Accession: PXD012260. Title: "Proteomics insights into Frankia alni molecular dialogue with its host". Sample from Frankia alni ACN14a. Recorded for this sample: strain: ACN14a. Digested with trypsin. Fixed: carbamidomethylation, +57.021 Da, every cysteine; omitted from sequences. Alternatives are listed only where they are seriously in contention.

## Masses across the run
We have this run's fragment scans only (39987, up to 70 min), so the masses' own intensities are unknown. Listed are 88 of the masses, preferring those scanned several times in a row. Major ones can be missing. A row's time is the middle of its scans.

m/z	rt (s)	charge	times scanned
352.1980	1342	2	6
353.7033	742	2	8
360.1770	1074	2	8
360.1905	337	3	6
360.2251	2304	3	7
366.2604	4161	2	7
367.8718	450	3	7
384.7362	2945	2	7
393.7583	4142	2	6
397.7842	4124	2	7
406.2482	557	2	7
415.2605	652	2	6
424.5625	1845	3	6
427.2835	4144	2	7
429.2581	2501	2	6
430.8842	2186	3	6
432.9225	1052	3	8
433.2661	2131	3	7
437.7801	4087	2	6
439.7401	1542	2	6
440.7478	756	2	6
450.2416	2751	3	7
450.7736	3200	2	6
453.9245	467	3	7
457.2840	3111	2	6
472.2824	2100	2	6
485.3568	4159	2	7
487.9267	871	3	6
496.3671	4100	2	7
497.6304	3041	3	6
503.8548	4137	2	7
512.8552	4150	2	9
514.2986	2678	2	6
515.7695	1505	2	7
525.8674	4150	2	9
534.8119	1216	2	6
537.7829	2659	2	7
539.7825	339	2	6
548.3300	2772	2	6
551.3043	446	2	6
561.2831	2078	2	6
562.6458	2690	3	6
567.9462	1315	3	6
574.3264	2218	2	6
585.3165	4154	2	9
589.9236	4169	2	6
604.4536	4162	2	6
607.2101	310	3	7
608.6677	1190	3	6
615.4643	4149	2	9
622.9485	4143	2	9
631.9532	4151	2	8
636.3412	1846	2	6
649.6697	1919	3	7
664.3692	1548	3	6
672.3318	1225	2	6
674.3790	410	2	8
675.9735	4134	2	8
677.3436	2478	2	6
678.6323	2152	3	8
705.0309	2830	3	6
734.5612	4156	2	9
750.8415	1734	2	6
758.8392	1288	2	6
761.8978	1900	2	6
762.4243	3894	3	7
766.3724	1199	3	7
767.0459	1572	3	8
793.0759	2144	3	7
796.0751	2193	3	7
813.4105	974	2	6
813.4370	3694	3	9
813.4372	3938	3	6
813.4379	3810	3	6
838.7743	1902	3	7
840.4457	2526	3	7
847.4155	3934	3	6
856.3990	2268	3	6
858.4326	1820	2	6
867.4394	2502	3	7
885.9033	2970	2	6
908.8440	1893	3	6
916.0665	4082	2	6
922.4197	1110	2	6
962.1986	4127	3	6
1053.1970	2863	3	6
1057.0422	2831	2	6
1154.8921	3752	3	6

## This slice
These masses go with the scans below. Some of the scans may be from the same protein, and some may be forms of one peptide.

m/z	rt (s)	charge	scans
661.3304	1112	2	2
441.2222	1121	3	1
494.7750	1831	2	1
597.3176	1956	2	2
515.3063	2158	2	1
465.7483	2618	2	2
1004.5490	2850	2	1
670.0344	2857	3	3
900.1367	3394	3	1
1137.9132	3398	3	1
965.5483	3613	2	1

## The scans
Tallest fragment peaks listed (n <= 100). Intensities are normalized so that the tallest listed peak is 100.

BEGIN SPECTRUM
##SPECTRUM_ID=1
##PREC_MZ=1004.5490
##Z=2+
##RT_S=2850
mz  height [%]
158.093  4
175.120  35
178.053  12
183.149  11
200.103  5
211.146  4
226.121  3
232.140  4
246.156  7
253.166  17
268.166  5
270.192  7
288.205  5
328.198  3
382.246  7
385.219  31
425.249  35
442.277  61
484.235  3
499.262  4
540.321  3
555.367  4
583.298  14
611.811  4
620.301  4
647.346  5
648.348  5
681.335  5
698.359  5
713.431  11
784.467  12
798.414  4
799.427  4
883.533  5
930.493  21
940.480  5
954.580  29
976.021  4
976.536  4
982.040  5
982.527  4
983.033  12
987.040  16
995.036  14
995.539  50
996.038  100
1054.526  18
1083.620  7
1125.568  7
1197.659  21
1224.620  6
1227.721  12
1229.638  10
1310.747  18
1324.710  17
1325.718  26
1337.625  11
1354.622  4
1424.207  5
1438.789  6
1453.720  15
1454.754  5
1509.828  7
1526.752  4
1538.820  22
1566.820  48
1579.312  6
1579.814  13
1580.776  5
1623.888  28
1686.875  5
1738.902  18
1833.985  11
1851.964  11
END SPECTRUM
Fragment annotation:
* 175.120 = y1
* 232.140 = y2
* 442.277 = y4
* 555.367 = y5
* 713.431 = y7
* 784.467 = y8
* 883.533 = y9
* 954.580 = y10
* 1083.620 = y11
* 1197.659 = y12
* 1310.747 = y13
* 1438.789 = y14
* 1509.828 = y15
* 1623.888 = y16
* 1738.902 = y17
* 270.192 = b2
* 385.219 = b3
* 499.262 = b4
* 698.359 = b6
* 1054.526 = b9
* 1125.568 = b10
* 1224.620 = b11
* 648.348 = b12++
* 1453.720 = b14
* 1566.820 = b15
* 1833.985 = b18
* 158.093 = y1-NH3
* 328.198 = y3-NH3
* 425.249 = y4-NH3
* 253.166 = b2-NH3
* 681.335 = b6-NH3
* 1538.820 = a15
* 995.539 = precursor-H2O++
* 996.038 = precursor-NH3++
* 183.149 = int. IP-CO
* 200.103 = int. AQ
* 211.146 = int. IP
* 268.166 = int. PLG
Sequence: LRDNAQLNEAVASAIPLGR
Assignment confidence: near certain, 99%
Protein: Dehydrogenase/oxidoreductase (FRAAL0541, Q0RT85)

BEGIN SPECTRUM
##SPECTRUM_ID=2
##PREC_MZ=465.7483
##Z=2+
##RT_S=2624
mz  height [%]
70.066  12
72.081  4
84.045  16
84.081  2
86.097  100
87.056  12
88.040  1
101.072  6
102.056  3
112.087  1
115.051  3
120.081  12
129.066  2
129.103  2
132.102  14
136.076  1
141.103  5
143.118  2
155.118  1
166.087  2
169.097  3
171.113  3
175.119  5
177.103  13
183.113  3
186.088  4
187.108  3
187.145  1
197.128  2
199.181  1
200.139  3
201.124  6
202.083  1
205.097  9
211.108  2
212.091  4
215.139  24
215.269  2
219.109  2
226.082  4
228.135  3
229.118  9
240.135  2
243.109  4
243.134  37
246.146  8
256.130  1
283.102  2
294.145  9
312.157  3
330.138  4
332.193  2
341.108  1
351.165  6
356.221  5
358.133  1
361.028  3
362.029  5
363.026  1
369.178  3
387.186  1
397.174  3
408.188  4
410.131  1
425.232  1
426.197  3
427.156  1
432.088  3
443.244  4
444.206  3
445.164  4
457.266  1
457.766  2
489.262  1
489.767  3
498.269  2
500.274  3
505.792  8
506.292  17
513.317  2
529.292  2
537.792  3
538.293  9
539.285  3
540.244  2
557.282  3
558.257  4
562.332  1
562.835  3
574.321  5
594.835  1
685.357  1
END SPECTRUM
Fragment annotation:
* 132.102 = y1
* 246.146 = y2
* 243.134 = b2
* 356.221 = b3
* 443.244 = b4
* 500.274 = b5
* 685.357 = b7
* 228.135 = y2-H2O
* 229.118 = y2-NH3
* 558.257 = y6-NH3
* 425.232 = b4-H2O
* 539.285 = b6-H2O
* 215.139 = a2
* 115.051 = int. GG
* 183.113 = int. LS-H2O
* 186.088 = int. GQ
* 201.124 = int. LS
* 202.083 = int. SGG
* 243.109 = int. QN
* 387.186 = int. ELSG
* 84.045 = immonium E-H2O
* 86.097 = immonium L/I
* 87.056 = immonium N
* 101.072 = immonium Q
* 102.056 = immonium E
Sequence: IELSGGQNL
Assignment confidence: near certain, 99%
Protein: Dehydrogenase/oxidoreductase (FRAAL0541, Q0RT85)

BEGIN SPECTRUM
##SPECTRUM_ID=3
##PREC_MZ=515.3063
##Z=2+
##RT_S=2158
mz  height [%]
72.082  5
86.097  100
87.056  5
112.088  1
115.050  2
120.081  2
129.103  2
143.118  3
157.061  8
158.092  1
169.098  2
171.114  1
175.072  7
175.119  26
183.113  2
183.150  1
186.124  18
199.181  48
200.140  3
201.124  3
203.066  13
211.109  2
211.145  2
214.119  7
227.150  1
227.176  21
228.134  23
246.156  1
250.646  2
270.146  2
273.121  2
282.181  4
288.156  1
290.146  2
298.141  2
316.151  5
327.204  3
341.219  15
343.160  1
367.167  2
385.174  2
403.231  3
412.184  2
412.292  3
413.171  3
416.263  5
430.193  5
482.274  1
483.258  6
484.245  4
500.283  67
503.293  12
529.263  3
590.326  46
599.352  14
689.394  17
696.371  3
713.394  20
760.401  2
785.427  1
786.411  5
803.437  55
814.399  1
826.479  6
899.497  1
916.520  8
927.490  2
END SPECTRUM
Fragment annotation:
* 175.119 = y1
* 246.156 = y2
* 416.263 = y4
* 503.293 = y5
* 590.326 = y6
* 689.394 = y7
* 803.437 = y8
* 916.520 = y9
* 227.176 = b2
* 341.219 = b3
* 158.092 = y1-NH3
* 785.427 = y8-H2O
* 786.411 = y8-NH3
* 899.497 = y9-NH3
* 199.181 = a2
* 143.118 = int. GL-CO
* 157.061 = int. SS-H2O
* 171.114 = int. GL
* 175.072 = int. SS
* 186.124 = int. NV-CO
* 200.140 = int. LN-CO
* 214.119 = int. NV
* 228.134 = int. LN
* 327.204 = int. LNV
* 72.082 = immonium V
* 86.097 = immonium L/I
* 87.056 = immonium N
* 112.088 = immonium R-NH3
Sequence: ILNVSSGLAR
Assignment confidence: near certain, 99%
Protein: Dehydrogenase/oxidoreductase (FRAAL0541, Q0RT85)
Likely also present: SDLNVPLDR (2+), giving b2 203.066, y2 290.146, b3 316.151, y3 403.231, b4 430.193, y4 500.283, b5 529.263, y5 599.352, y6 713.394, y7 826.479

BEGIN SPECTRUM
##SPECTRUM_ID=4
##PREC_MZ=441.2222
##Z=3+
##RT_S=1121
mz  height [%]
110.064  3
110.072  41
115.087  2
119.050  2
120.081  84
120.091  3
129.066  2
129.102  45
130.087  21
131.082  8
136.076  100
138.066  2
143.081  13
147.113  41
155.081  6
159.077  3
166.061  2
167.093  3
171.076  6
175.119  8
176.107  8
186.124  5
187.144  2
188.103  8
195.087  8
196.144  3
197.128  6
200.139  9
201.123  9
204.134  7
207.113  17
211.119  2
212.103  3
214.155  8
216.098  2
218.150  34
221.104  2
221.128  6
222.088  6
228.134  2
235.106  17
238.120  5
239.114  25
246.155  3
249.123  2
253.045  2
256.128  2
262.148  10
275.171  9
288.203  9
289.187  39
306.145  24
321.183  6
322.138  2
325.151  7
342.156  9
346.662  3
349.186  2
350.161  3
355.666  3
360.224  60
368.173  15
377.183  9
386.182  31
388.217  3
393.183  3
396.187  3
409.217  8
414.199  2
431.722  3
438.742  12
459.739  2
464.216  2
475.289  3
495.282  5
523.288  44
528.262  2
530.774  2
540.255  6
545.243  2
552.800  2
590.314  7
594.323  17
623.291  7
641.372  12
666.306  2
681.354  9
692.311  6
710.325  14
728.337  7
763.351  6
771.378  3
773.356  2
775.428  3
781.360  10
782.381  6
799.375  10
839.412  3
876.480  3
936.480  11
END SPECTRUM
Fragment annotation:
* 147.113 = y1
* 218.150 = y2
* 289.187 = y3
* 360.224 = y4
* 523.288 = y5
* 262.148 = y5++
* 594.323 = y6
* 681.354 = y7
* 936.480 = y10
* 249.123 = b2
* 386.182 = b3
* 540.255 = b5
* 728.337 = b7
* 799.375 = b8
* 129.102 = y1-H2O
* 130.087 = y1-NH3
* 200.139 = y2-H2O
* 201.123 = y2-NH3
* 459.739 = y10-H2O++
* 528.262 = y11-H2O++
* 368.173 = b3-H2O
* 623.291 = b6-H2O
* 710.325 = b7-H2O
* 355.666 = b7-H2O++
* 781.360 = b8-H2O
* 221.128 = a2
* 771.378 = a8
* 115.087 = int. AA-CO
* 131.082 = int. GT-CO
* 143.081 = int. AA
* 155.081 = int. PG
* 159.077 = int. GT
* 207.113 = int. AY-CO
* 211.119 = int. TH-CO
* 221.104 = int. TH-H2O
* 235.106 = int. AY
* 238.120 = int. PGT-H2O
* 239.114 = int. TH
* 256.128 = int. PGT
* 306.145 = int. AYA
* 322.138 = int. SAY
* 377.183 = int. AYAA
* 414.199 = int. PGTSA
* 110.072 = immonium H
* 120.081 = immonium F
* 136.076 = immonium Y
Sequence: FTHPGTSAYAAAK
Assignment confidence: near certain, 99%
Protein: Dehydrogenase/oxidoreductase (FRAAL0541, Q0RT85)
Likely also present: NTDITGKDSLAGK (3+), giving y2 204.134, b2 216.098, y3 275.171, y5 475.289, y6 590.314, y8 775.428, y9 876.480

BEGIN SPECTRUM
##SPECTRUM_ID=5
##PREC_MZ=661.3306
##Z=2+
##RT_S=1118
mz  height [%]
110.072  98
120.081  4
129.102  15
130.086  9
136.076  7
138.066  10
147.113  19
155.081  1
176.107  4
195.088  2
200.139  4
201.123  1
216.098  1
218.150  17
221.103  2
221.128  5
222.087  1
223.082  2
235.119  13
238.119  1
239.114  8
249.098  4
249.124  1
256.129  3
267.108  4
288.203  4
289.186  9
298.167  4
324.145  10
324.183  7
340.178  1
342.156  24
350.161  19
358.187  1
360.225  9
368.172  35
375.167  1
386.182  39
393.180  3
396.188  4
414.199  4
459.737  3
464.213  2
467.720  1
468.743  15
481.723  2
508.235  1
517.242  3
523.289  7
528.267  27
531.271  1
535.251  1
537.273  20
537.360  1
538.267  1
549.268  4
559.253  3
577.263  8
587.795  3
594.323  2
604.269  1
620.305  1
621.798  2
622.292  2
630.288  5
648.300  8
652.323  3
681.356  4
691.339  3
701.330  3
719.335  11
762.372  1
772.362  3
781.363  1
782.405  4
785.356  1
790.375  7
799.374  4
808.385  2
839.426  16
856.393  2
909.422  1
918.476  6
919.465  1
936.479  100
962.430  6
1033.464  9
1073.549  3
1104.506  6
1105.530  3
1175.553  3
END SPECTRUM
The same neutral mass as scan 4, in a different charge state and at about the same time. Recurring here: scan 4's y1, y2, y3, y4, y5, y6, y7 and y10.
Fragment annotation:
* 147.113 = y1
* 218.150 = y2
* 289.186 = y3
* 360.225 = y4
* 523.289 = y5
* 594.323 = y6
* 681.356 = y7
* 782.405 = y8
* 839.426 = y9
* 936.479 = y10
* 468.743 = y10++
* 1073.549 = y11
* 537.273 = y11++
* 587.795 = y12++
* 249.124 = b2
* 386.182 = b3
* 799.374 = b8
* 962.430 = b9
* 481.723 = b9++
* 1033.464 = b10
* 517.242 = b10++
* 1104.506 = b11
* 1175.553 = b12
* 129.102 = y1-H2O
* 130.086 = y1-NH3
* 200.139 = y2-H2O
* 201.123 = y2-NH3
* 918.476 = y10-H2O
* 459.737 = y10-H2O++
* 528.267 = y11-H2O++
* 368.172 = b3-H2O
* 781.363 = b8-H2O
* 508.235 = b10-H2O++
* 221.128 = a2
* 358.187 = a3
* 652.323 = precursor-H2O++
* 155.081 = int. PG
* 221.103 = int. TH-H2O
* 235.119 = int. HP
* 238.119 = int. PGT-H2O
* 239.114 = int. TH
* 256.129 = int. PGT
* 393.180 = int. SAYA
* 414.199 = int. PGTSA
* 577.263 = int. PGTSAY
* 110.072 = immonium H
* 120.081 = immonium F
* 136.076 = immonium Y
Sequence: FTHPGTSAYAAAK
Assignment confidence: near certain, 99%
Protein: Dehydrogenase/oxidoreductase (FRAAL0541, Q0RT85)

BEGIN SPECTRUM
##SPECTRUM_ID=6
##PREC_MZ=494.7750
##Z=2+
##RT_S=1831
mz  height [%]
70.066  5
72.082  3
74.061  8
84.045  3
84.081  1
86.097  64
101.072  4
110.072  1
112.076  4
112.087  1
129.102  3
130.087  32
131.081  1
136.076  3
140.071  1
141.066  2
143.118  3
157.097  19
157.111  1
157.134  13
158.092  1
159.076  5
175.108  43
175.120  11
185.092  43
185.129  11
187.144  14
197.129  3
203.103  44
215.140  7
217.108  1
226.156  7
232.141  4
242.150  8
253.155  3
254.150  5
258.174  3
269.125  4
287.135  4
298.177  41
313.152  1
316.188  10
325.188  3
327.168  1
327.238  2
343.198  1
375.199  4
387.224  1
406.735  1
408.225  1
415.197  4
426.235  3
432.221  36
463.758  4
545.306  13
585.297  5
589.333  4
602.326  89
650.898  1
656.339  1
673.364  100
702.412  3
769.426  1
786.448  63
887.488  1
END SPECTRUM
Fragment annotation:
* 175.120 = y1
* 375.199 = y3
* 432.221 = y4
* 545.306 = y5
* 602.326 = y6
* 673.364 = y7
* 786.448 = y8
* 887.488 = y9
* 203.103 = b2
* 316.188 = b3
* 387.224 = b4
* 157.111 = y1-H2O
* 158.092 = y1-NH3
* 287.135 = y2-NH3
* 415.197 = y4-NH3
* 585.297 = y6-NH3
* 656.339 = y7-NH3
* 769.426 = y8-NH3
* 185.092 = b2-H2O
* 298.177 = b3-H2O
* 426.235 = b5-H2O
* 74.061 = a1
* 175.108 = a2
* 157.134 = int. LA-CO
* 185.129 = int. LA
* 187.144 = int. TL-CO
* 197.129 = int. TL-H2O
* 215.140 = int. TL
* 242.150 = int. LAG
* 343.198 = int. TLAG
* 84.045 = immonium E-H2O
* 86.097 = immonium L/I
* 112.087 = immonium R-NH3
Sequence: TTLAGLGAER
Assignment confidence: near certain, 99%
Protein: Dehydrogenase/oxidoreductase (FRAAL0541, Q0RT85)

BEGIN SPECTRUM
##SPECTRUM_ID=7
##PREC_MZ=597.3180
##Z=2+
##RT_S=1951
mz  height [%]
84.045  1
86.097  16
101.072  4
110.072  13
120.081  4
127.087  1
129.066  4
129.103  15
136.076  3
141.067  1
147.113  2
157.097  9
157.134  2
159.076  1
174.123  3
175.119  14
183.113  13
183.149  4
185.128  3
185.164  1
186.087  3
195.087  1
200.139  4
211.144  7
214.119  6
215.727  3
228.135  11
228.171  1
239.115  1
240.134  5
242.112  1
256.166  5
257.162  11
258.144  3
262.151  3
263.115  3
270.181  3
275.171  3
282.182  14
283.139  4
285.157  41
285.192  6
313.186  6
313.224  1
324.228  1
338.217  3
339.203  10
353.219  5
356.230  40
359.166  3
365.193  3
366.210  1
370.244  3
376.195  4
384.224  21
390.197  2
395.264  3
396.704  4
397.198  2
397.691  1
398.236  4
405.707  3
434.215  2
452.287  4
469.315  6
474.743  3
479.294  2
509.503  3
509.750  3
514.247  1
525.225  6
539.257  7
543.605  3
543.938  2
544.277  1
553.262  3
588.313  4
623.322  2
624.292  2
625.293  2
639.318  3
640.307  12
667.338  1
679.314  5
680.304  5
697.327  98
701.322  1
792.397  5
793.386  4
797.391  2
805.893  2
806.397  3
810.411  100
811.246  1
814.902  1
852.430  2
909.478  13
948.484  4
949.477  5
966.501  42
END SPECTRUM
Fragment annotation:
* 175.119 = y1
* 262.151 = y2
* 376.195 = y3
* 539.257 = y4
* 640.307 = y5
* 697.327 = y6
* 810.411 = y7
* 405.707 = y7++
* 909.478 = y8
* 966.501 = y9
* 129.066 = b2
* 228.135 = b3
* 285.157 = b4
* 384.224 = b5
* 359.166 = y3-NH3
* 679.314 = y6-H2O
* 680.304 = y6-NH3
* 792.397 = y7-H2O
* 793.386 = y7-NH3
* 396.704 = y7-H2O++
* 397.198 = y7-NH3++
* 948.484 = y9-H2O
* 949.477 = y9-NH3
* 366.210 = b5-H2O
* 479.294 = b6-H2O
* 101.072 = a2
* 200.139 = a3
* 257.162 = a4
* 356.230 = a5
* 588.313 = precursor-H2O++
* 129.103 = int. GV-CO
* 141.067 = int. GT-H2O
* 157.097 = int. GV
* 159.076 = int. GT
* 214.119 = int. GVG
* 256.166 = int. VGV
* 270.181 = int. GVI
* 313.186 = int. GVGV
* 86.097 = immonium L/I
* 136.076 = immonium Y
Sequence: AGVGVIGTYNSR
Assignment confidence: near certain, 99%
Protein: Dehydrogenase/oxidoreductase (FRAAL0541, Q0RT85)

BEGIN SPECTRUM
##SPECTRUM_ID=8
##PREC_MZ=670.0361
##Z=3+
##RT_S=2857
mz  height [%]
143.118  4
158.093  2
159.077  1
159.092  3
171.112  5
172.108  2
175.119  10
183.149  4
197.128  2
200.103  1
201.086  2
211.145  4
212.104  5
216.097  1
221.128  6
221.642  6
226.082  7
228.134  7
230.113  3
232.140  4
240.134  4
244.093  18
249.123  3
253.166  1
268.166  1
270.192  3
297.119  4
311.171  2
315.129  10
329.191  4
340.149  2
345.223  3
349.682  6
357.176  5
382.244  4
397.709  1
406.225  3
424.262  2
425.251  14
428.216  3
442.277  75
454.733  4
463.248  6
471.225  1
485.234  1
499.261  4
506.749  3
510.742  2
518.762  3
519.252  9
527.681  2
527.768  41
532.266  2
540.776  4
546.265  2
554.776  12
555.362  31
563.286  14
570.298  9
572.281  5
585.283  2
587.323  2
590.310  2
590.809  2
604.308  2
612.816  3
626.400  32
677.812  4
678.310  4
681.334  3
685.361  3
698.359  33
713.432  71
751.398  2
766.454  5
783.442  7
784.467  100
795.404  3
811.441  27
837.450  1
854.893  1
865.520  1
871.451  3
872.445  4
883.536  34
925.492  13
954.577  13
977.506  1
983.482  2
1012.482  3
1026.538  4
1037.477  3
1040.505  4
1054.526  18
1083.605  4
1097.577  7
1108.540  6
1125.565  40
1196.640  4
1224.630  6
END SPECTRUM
Same neutral mass as scan 1, at another charge and at about the same time. Recurring here: scan 1's y2, y4, y5, y7, y8, y9, y10 and y11.
Fragment annotation:
* 175.119 = y1
* 232.140 = y2
* 345.223 = y3
* 442.277 = y4
* 221.642 = y4++
* 555.362 = y5
* 626.400 = y6
* 713.432 = y7
* 784.467 = y8
* 883.536 = y9
* 954.577 = y10
* 1083.605 = y11
* 270.192 = b2
* 499.261 = b4
* 570.298 = b5
* 698.359 = b6
* 349.682 = b6++
* 811.441 = b7
* 406.225 = b7++
* 925.492 = b8
* 463.248 = b8++
* 1054.526 = b9
* 527.768 = b9++
* 1125.565 = b10
* 563.286 = b10++
* 1224.630 = b11
* 612.816 = b11++
* 158.093 = y1-NH3
* 425.251 = y4-NH3
* 766.454 = y8-H2O
* 865.520 = y9-H2O
* 253.166 = b2-NH3
* 681.334 = b6-NH3
* 397.709 = b7-NH3++
* 454.733 = b8-NH3++
* 518.762 = b9-H2O++
* 519.252 = b9-NH3++
* 1108.540 = b10-NH3
* 554.776 = b10-NH3++
* 604.308 = b11-NH3++
* 783.442 = a7
* 1026.538 = a9
* 1097.577 = a10
* 1196.640 = a11
* 143.118 = int. AV-CO
* 159.077 = int. AS
* 171.112 = int. AV
* 172.108 = int. AQ-CO
* 183.149 = int. IP-CO
* 200.103 = int. AQ
* 201.086 = int. EA
* 211.145 = int. IP
* 212.104 = int. ASA-H2O
* 216.097 = int. NE-CO
* 226.082 = int. NE-H2O
* 228.134 = int. LN
* 230.113 = int. ASA
* 244.093 = int. NE
* 268.166 = int. PLG
* 297.119 = int. NEA-H2O
* 315.129 = int. NEA
* 357.176 = int. LNE
* 428.216 = int. LNEA
* 485.234 = int. QLNE
Sequence: LRDNAQLNEAVASAIPLGR
Assignment confidence: near certain, 99%
Protein: Dehydrogenase/oxidoreductase (FRAAL0541, Q0RT85)

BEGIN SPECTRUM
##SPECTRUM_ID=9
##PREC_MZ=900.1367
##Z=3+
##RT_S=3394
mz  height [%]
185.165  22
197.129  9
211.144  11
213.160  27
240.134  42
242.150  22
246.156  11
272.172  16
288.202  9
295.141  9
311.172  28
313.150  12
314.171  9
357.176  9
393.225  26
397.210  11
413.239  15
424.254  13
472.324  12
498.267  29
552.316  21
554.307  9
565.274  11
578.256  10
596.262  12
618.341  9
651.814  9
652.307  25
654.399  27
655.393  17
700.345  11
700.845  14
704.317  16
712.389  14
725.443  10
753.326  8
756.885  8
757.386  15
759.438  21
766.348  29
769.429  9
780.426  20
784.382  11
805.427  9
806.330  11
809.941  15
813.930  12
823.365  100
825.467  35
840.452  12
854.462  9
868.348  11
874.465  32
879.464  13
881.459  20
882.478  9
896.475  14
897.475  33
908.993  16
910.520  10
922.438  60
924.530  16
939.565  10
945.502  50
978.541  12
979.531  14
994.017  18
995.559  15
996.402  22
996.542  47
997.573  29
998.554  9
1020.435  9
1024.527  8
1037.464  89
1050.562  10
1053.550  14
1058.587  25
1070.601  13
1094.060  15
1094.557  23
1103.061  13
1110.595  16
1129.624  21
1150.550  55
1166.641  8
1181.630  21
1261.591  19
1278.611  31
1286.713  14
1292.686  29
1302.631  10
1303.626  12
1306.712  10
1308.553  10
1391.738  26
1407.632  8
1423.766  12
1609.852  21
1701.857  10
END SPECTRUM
Fragment annotation:
* 246.156 = y2
* 393.225 = y3
* 565.274 = y5
* 652.307 = y6
* 766.348 = y7
* 823.365 = y8
* 922.438 = y9
* 1037.464 = y10
* 1150.550 = y11
* 1278.611 = y12
* 1701.857 = y17
* 213.160 = b2
* 413.239 = b4
* 712.389 = b7
* 840.452 = b8
* 897.475 = b9
* 996.542 = b10
* 1306.712 = b14
* 1020.435 = y10-NH3
* 1261.591 = y12-NH3
* 879.464 = b9-H2O
* 185.165 = a2
* 240.134 = int. PAA
* 311.172 = int. PAAA
* 314.171 = int. AEL
* 357.176 = int. QLD
* 424.254 = int. PAAAL
* 552.316 = int. PAAALQ
Sequence: LVAELEGQGVPAAALQLDVGNSGDFAR with an M+1 precursor
Assignment confidence: near certain, 99%
Protein: Dehydrogenase/oxidoreductase (FRAAL0541, Q0RT85)

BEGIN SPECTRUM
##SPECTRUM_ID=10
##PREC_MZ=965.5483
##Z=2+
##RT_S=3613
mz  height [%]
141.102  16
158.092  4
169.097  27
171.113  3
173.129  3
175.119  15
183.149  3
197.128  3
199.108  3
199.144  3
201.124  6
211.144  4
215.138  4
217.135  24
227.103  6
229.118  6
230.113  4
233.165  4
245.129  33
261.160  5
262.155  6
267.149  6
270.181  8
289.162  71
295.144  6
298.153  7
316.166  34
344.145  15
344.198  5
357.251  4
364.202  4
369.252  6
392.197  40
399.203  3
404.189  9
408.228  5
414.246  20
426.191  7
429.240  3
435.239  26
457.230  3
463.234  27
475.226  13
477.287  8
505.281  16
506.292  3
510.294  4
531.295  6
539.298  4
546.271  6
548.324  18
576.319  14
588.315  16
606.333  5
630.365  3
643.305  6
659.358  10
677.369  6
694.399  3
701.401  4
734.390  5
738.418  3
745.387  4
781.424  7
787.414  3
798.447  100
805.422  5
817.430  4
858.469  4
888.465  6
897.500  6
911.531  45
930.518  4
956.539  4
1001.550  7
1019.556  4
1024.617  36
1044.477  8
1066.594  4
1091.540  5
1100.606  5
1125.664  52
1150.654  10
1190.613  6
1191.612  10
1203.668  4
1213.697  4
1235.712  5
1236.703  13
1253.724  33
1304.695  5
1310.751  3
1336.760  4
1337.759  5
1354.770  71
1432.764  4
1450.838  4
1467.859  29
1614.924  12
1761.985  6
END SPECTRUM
Fragment annotation:
* 175.119 = y1
* 289.162 = y3
* 404.189 = y4
* 475.226 = y5
* 588.315 = y6
* 701.401 = y7
* 798.447 = y8
* 911.531 = y9
* 1024.617 = y10
* 1125.664 = y11
* 1253.724 = y12
* 1354.770 = y13
* 1467.859 = y14
* 1614.924 = y15
* 1761.985 = y16
* 169.097 = b2
* 316.166 = b3
* 463.234 = b4
* 576.319 = b5
* 677.369 = b6
* 805.422 = b7
* 1019.556 = b9
* 158.092 = y1-NH3
* 781.424 = y8-NH3
* 1235.712 = y12-H2O
* 1236.703 = y12-NH3
* 1336.760 = y13-H2O
* 1450.838 = y14-NH3
* 298.153 = b3-H2O
* 659.358 = b6-H2O
* 787.414 = b7-H2O
* 888.465 = b8-H2O
* 1001.550 = b9-H2O
* 141.102 = a2
* 435.239 = a4
* 548.324 = a5
* 956.539 = precursor-H2O++
* 183.149 = int. LP-CO
* 197.128 = int. LT-H2O
* 211.144 = int. LP
* 215.138 = int. LT
* 217.135 = int. PF-CO
* 230.113 = int. TQ
* 233.165 = int. FL-CO
* 245.129 = int. PF
* 261.160 = int. FL
* 267.149 = int. FF-CO
* 295.144 = int. FF
* 392.197 = int. PFF
* 408.228 = int. FFL
* 505.281 = int. PFFL
* 510.294 = int. PLLAD
* 606.333 = int. PFFLT
* 734.390 = int. PFFLTQ
* 1337.759 = y13-H2O isotope
Sequence: APFFLTQTLLPLLADGGR
Assignment confidence: near certain, 99%
Protein: Dehydrogenase/oxidoreductase (FRAAL0541, Q0RT85)

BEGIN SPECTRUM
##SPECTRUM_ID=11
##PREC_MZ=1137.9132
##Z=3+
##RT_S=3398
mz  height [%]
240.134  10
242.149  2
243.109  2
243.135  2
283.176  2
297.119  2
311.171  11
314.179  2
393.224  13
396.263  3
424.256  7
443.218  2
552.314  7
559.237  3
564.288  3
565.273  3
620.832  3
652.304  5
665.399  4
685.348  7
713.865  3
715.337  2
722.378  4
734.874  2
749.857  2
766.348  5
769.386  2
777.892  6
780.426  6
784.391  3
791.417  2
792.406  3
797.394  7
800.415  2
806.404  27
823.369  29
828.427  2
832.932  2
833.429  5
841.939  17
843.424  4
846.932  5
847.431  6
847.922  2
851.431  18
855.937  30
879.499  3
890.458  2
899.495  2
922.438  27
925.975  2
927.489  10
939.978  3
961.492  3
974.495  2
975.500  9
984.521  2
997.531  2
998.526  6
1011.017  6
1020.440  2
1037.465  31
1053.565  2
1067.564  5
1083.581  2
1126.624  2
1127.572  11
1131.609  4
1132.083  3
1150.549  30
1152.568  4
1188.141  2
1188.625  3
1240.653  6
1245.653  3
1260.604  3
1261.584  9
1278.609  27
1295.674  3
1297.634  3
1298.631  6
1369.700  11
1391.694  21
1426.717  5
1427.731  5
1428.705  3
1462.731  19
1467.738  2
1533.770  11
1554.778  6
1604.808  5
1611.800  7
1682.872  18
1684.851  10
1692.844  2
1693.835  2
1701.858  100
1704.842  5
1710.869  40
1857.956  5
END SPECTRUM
Fragment annotation:
* 393.224 = y3
* 565.273 = y5
* 652.304 = y6
* 766.348 = y7
* 823.369 = y8
* 922.438 = y9
* 1037.465 = y10
* 1150.549 = y11
* 1278.609 = y12
* 1391.694 = y13
* 1462.731 = y14
* 1533.770 = y15
* 1604.808 = y16
* 1701.858 = y17
* 851.431 = y17++
* 1857.956 = y19
* 559.237 = b5
* 715.337 = b6
* 828.427 = b7
* 927.489 = b8
* 998.526 = b9
* 1127.572 = b10
* 564.288 = b10++
* 1240.653 = b11
* 620.832 = b11++
* 1369.700 = b12
* 685.348 = b12++
* 1426.717 = b13
* 713.865 = b13++
* 1554.778 = b14
* 777.892 = b14++
* 1611.800 = b15
* 806.404 = b15++
* 1710.869 = b16
* 855.937 = b16++
* 939.978 = b18++
* 975.500 = b19++
* 1011.017 = b20++
* 1067.564 = b21++
* 1188.141 = b23++
* 1245.653 = b24++
* 1020.440 = y10-NH3
* 1260.604 = y12-H2O
* 1261.584 = y12-NH3
* 769.386 = b14-NH3++
* 797.394 = b15-H2O++
* 1692.844 = b16-H2O
* 1693.835 = b16-NH3
* 846.932 = b16-H2O++
* 847.431 = b16-NH3++
* 899.495 = a8
* 1682.872 = a16
* 240.134 = int. PAA
* 242.149 = int. LQ
* 243.109 = int. GQG
* 243.135 = int. EL
* 311.171 = int. PAAA
* 424.256 = int. PAAAL
* 552.314 = int. PAAALQ
* 1427.731 = b13 isotope
Sequence: KDEADRLVAELEGQGVPAAALQLDVGNSGDFAR
Assignment confidence: near certain, 99%
Protein: Dehydrogenase/oxidoreductase (FRAAL0541, Q0RT85)

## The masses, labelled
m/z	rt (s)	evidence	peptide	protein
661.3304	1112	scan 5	FTHPGTSAYAAAK	Dehydrogenase/oxidoreductase (Q0RT85)
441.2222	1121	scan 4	FTHPGTSAYAAAK	Dehydrogenase/oxidoreductase (Q0RT85)
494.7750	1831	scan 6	TTLAGLGAER	Dehydrogenase/oxidoreductase (Q0RT85)
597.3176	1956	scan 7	AGVGVIGTYNSR	Dehydrogenase/oxidoreductase (Q0RT85)
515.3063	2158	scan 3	ILNVSSGLAR	Dehydrogenase/oxidoreductase (Q0RT85)
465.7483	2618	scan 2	IELSGGQNL	Dehydrogenase/oxidoreductase (Q0RT85)
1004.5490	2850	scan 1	LRDNAQLNEAVASAIPLGR	Dehydrogenase/oxidoreductase (Q0RT85)
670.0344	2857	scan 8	LRDNAQLNEAVASAIPLGR	Dehydrogenase/oxidoreductase (Q0RT85)
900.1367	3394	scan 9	LVAELEGQGVPAAALQLDVGNSGDFAR with an M+1 precursor	Dehydrogenase/oxidoreductase (Q0RT85)
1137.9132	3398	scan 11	KDEADRLVAELEGQGVPAAALQLDVGNSGDFAR	Dehydrogenase/oxidoreductase (Q0RT85)
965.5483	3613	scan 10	APFFLTQTLLPLLADGGR	Dehydrogenase/oxidoreductase (Q0RT85)

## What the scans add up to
- Scans 1, 2, 3, 4, 5, 6, 7, 8, 9, 10 and 11: 9 peptides of Dehydrogenase/oxidoreductase (FRAAL0541, Q0RT85). These scans cover residues 8-52, 59-68, 102-142, 180-198 and 225-233 of its 233 residues.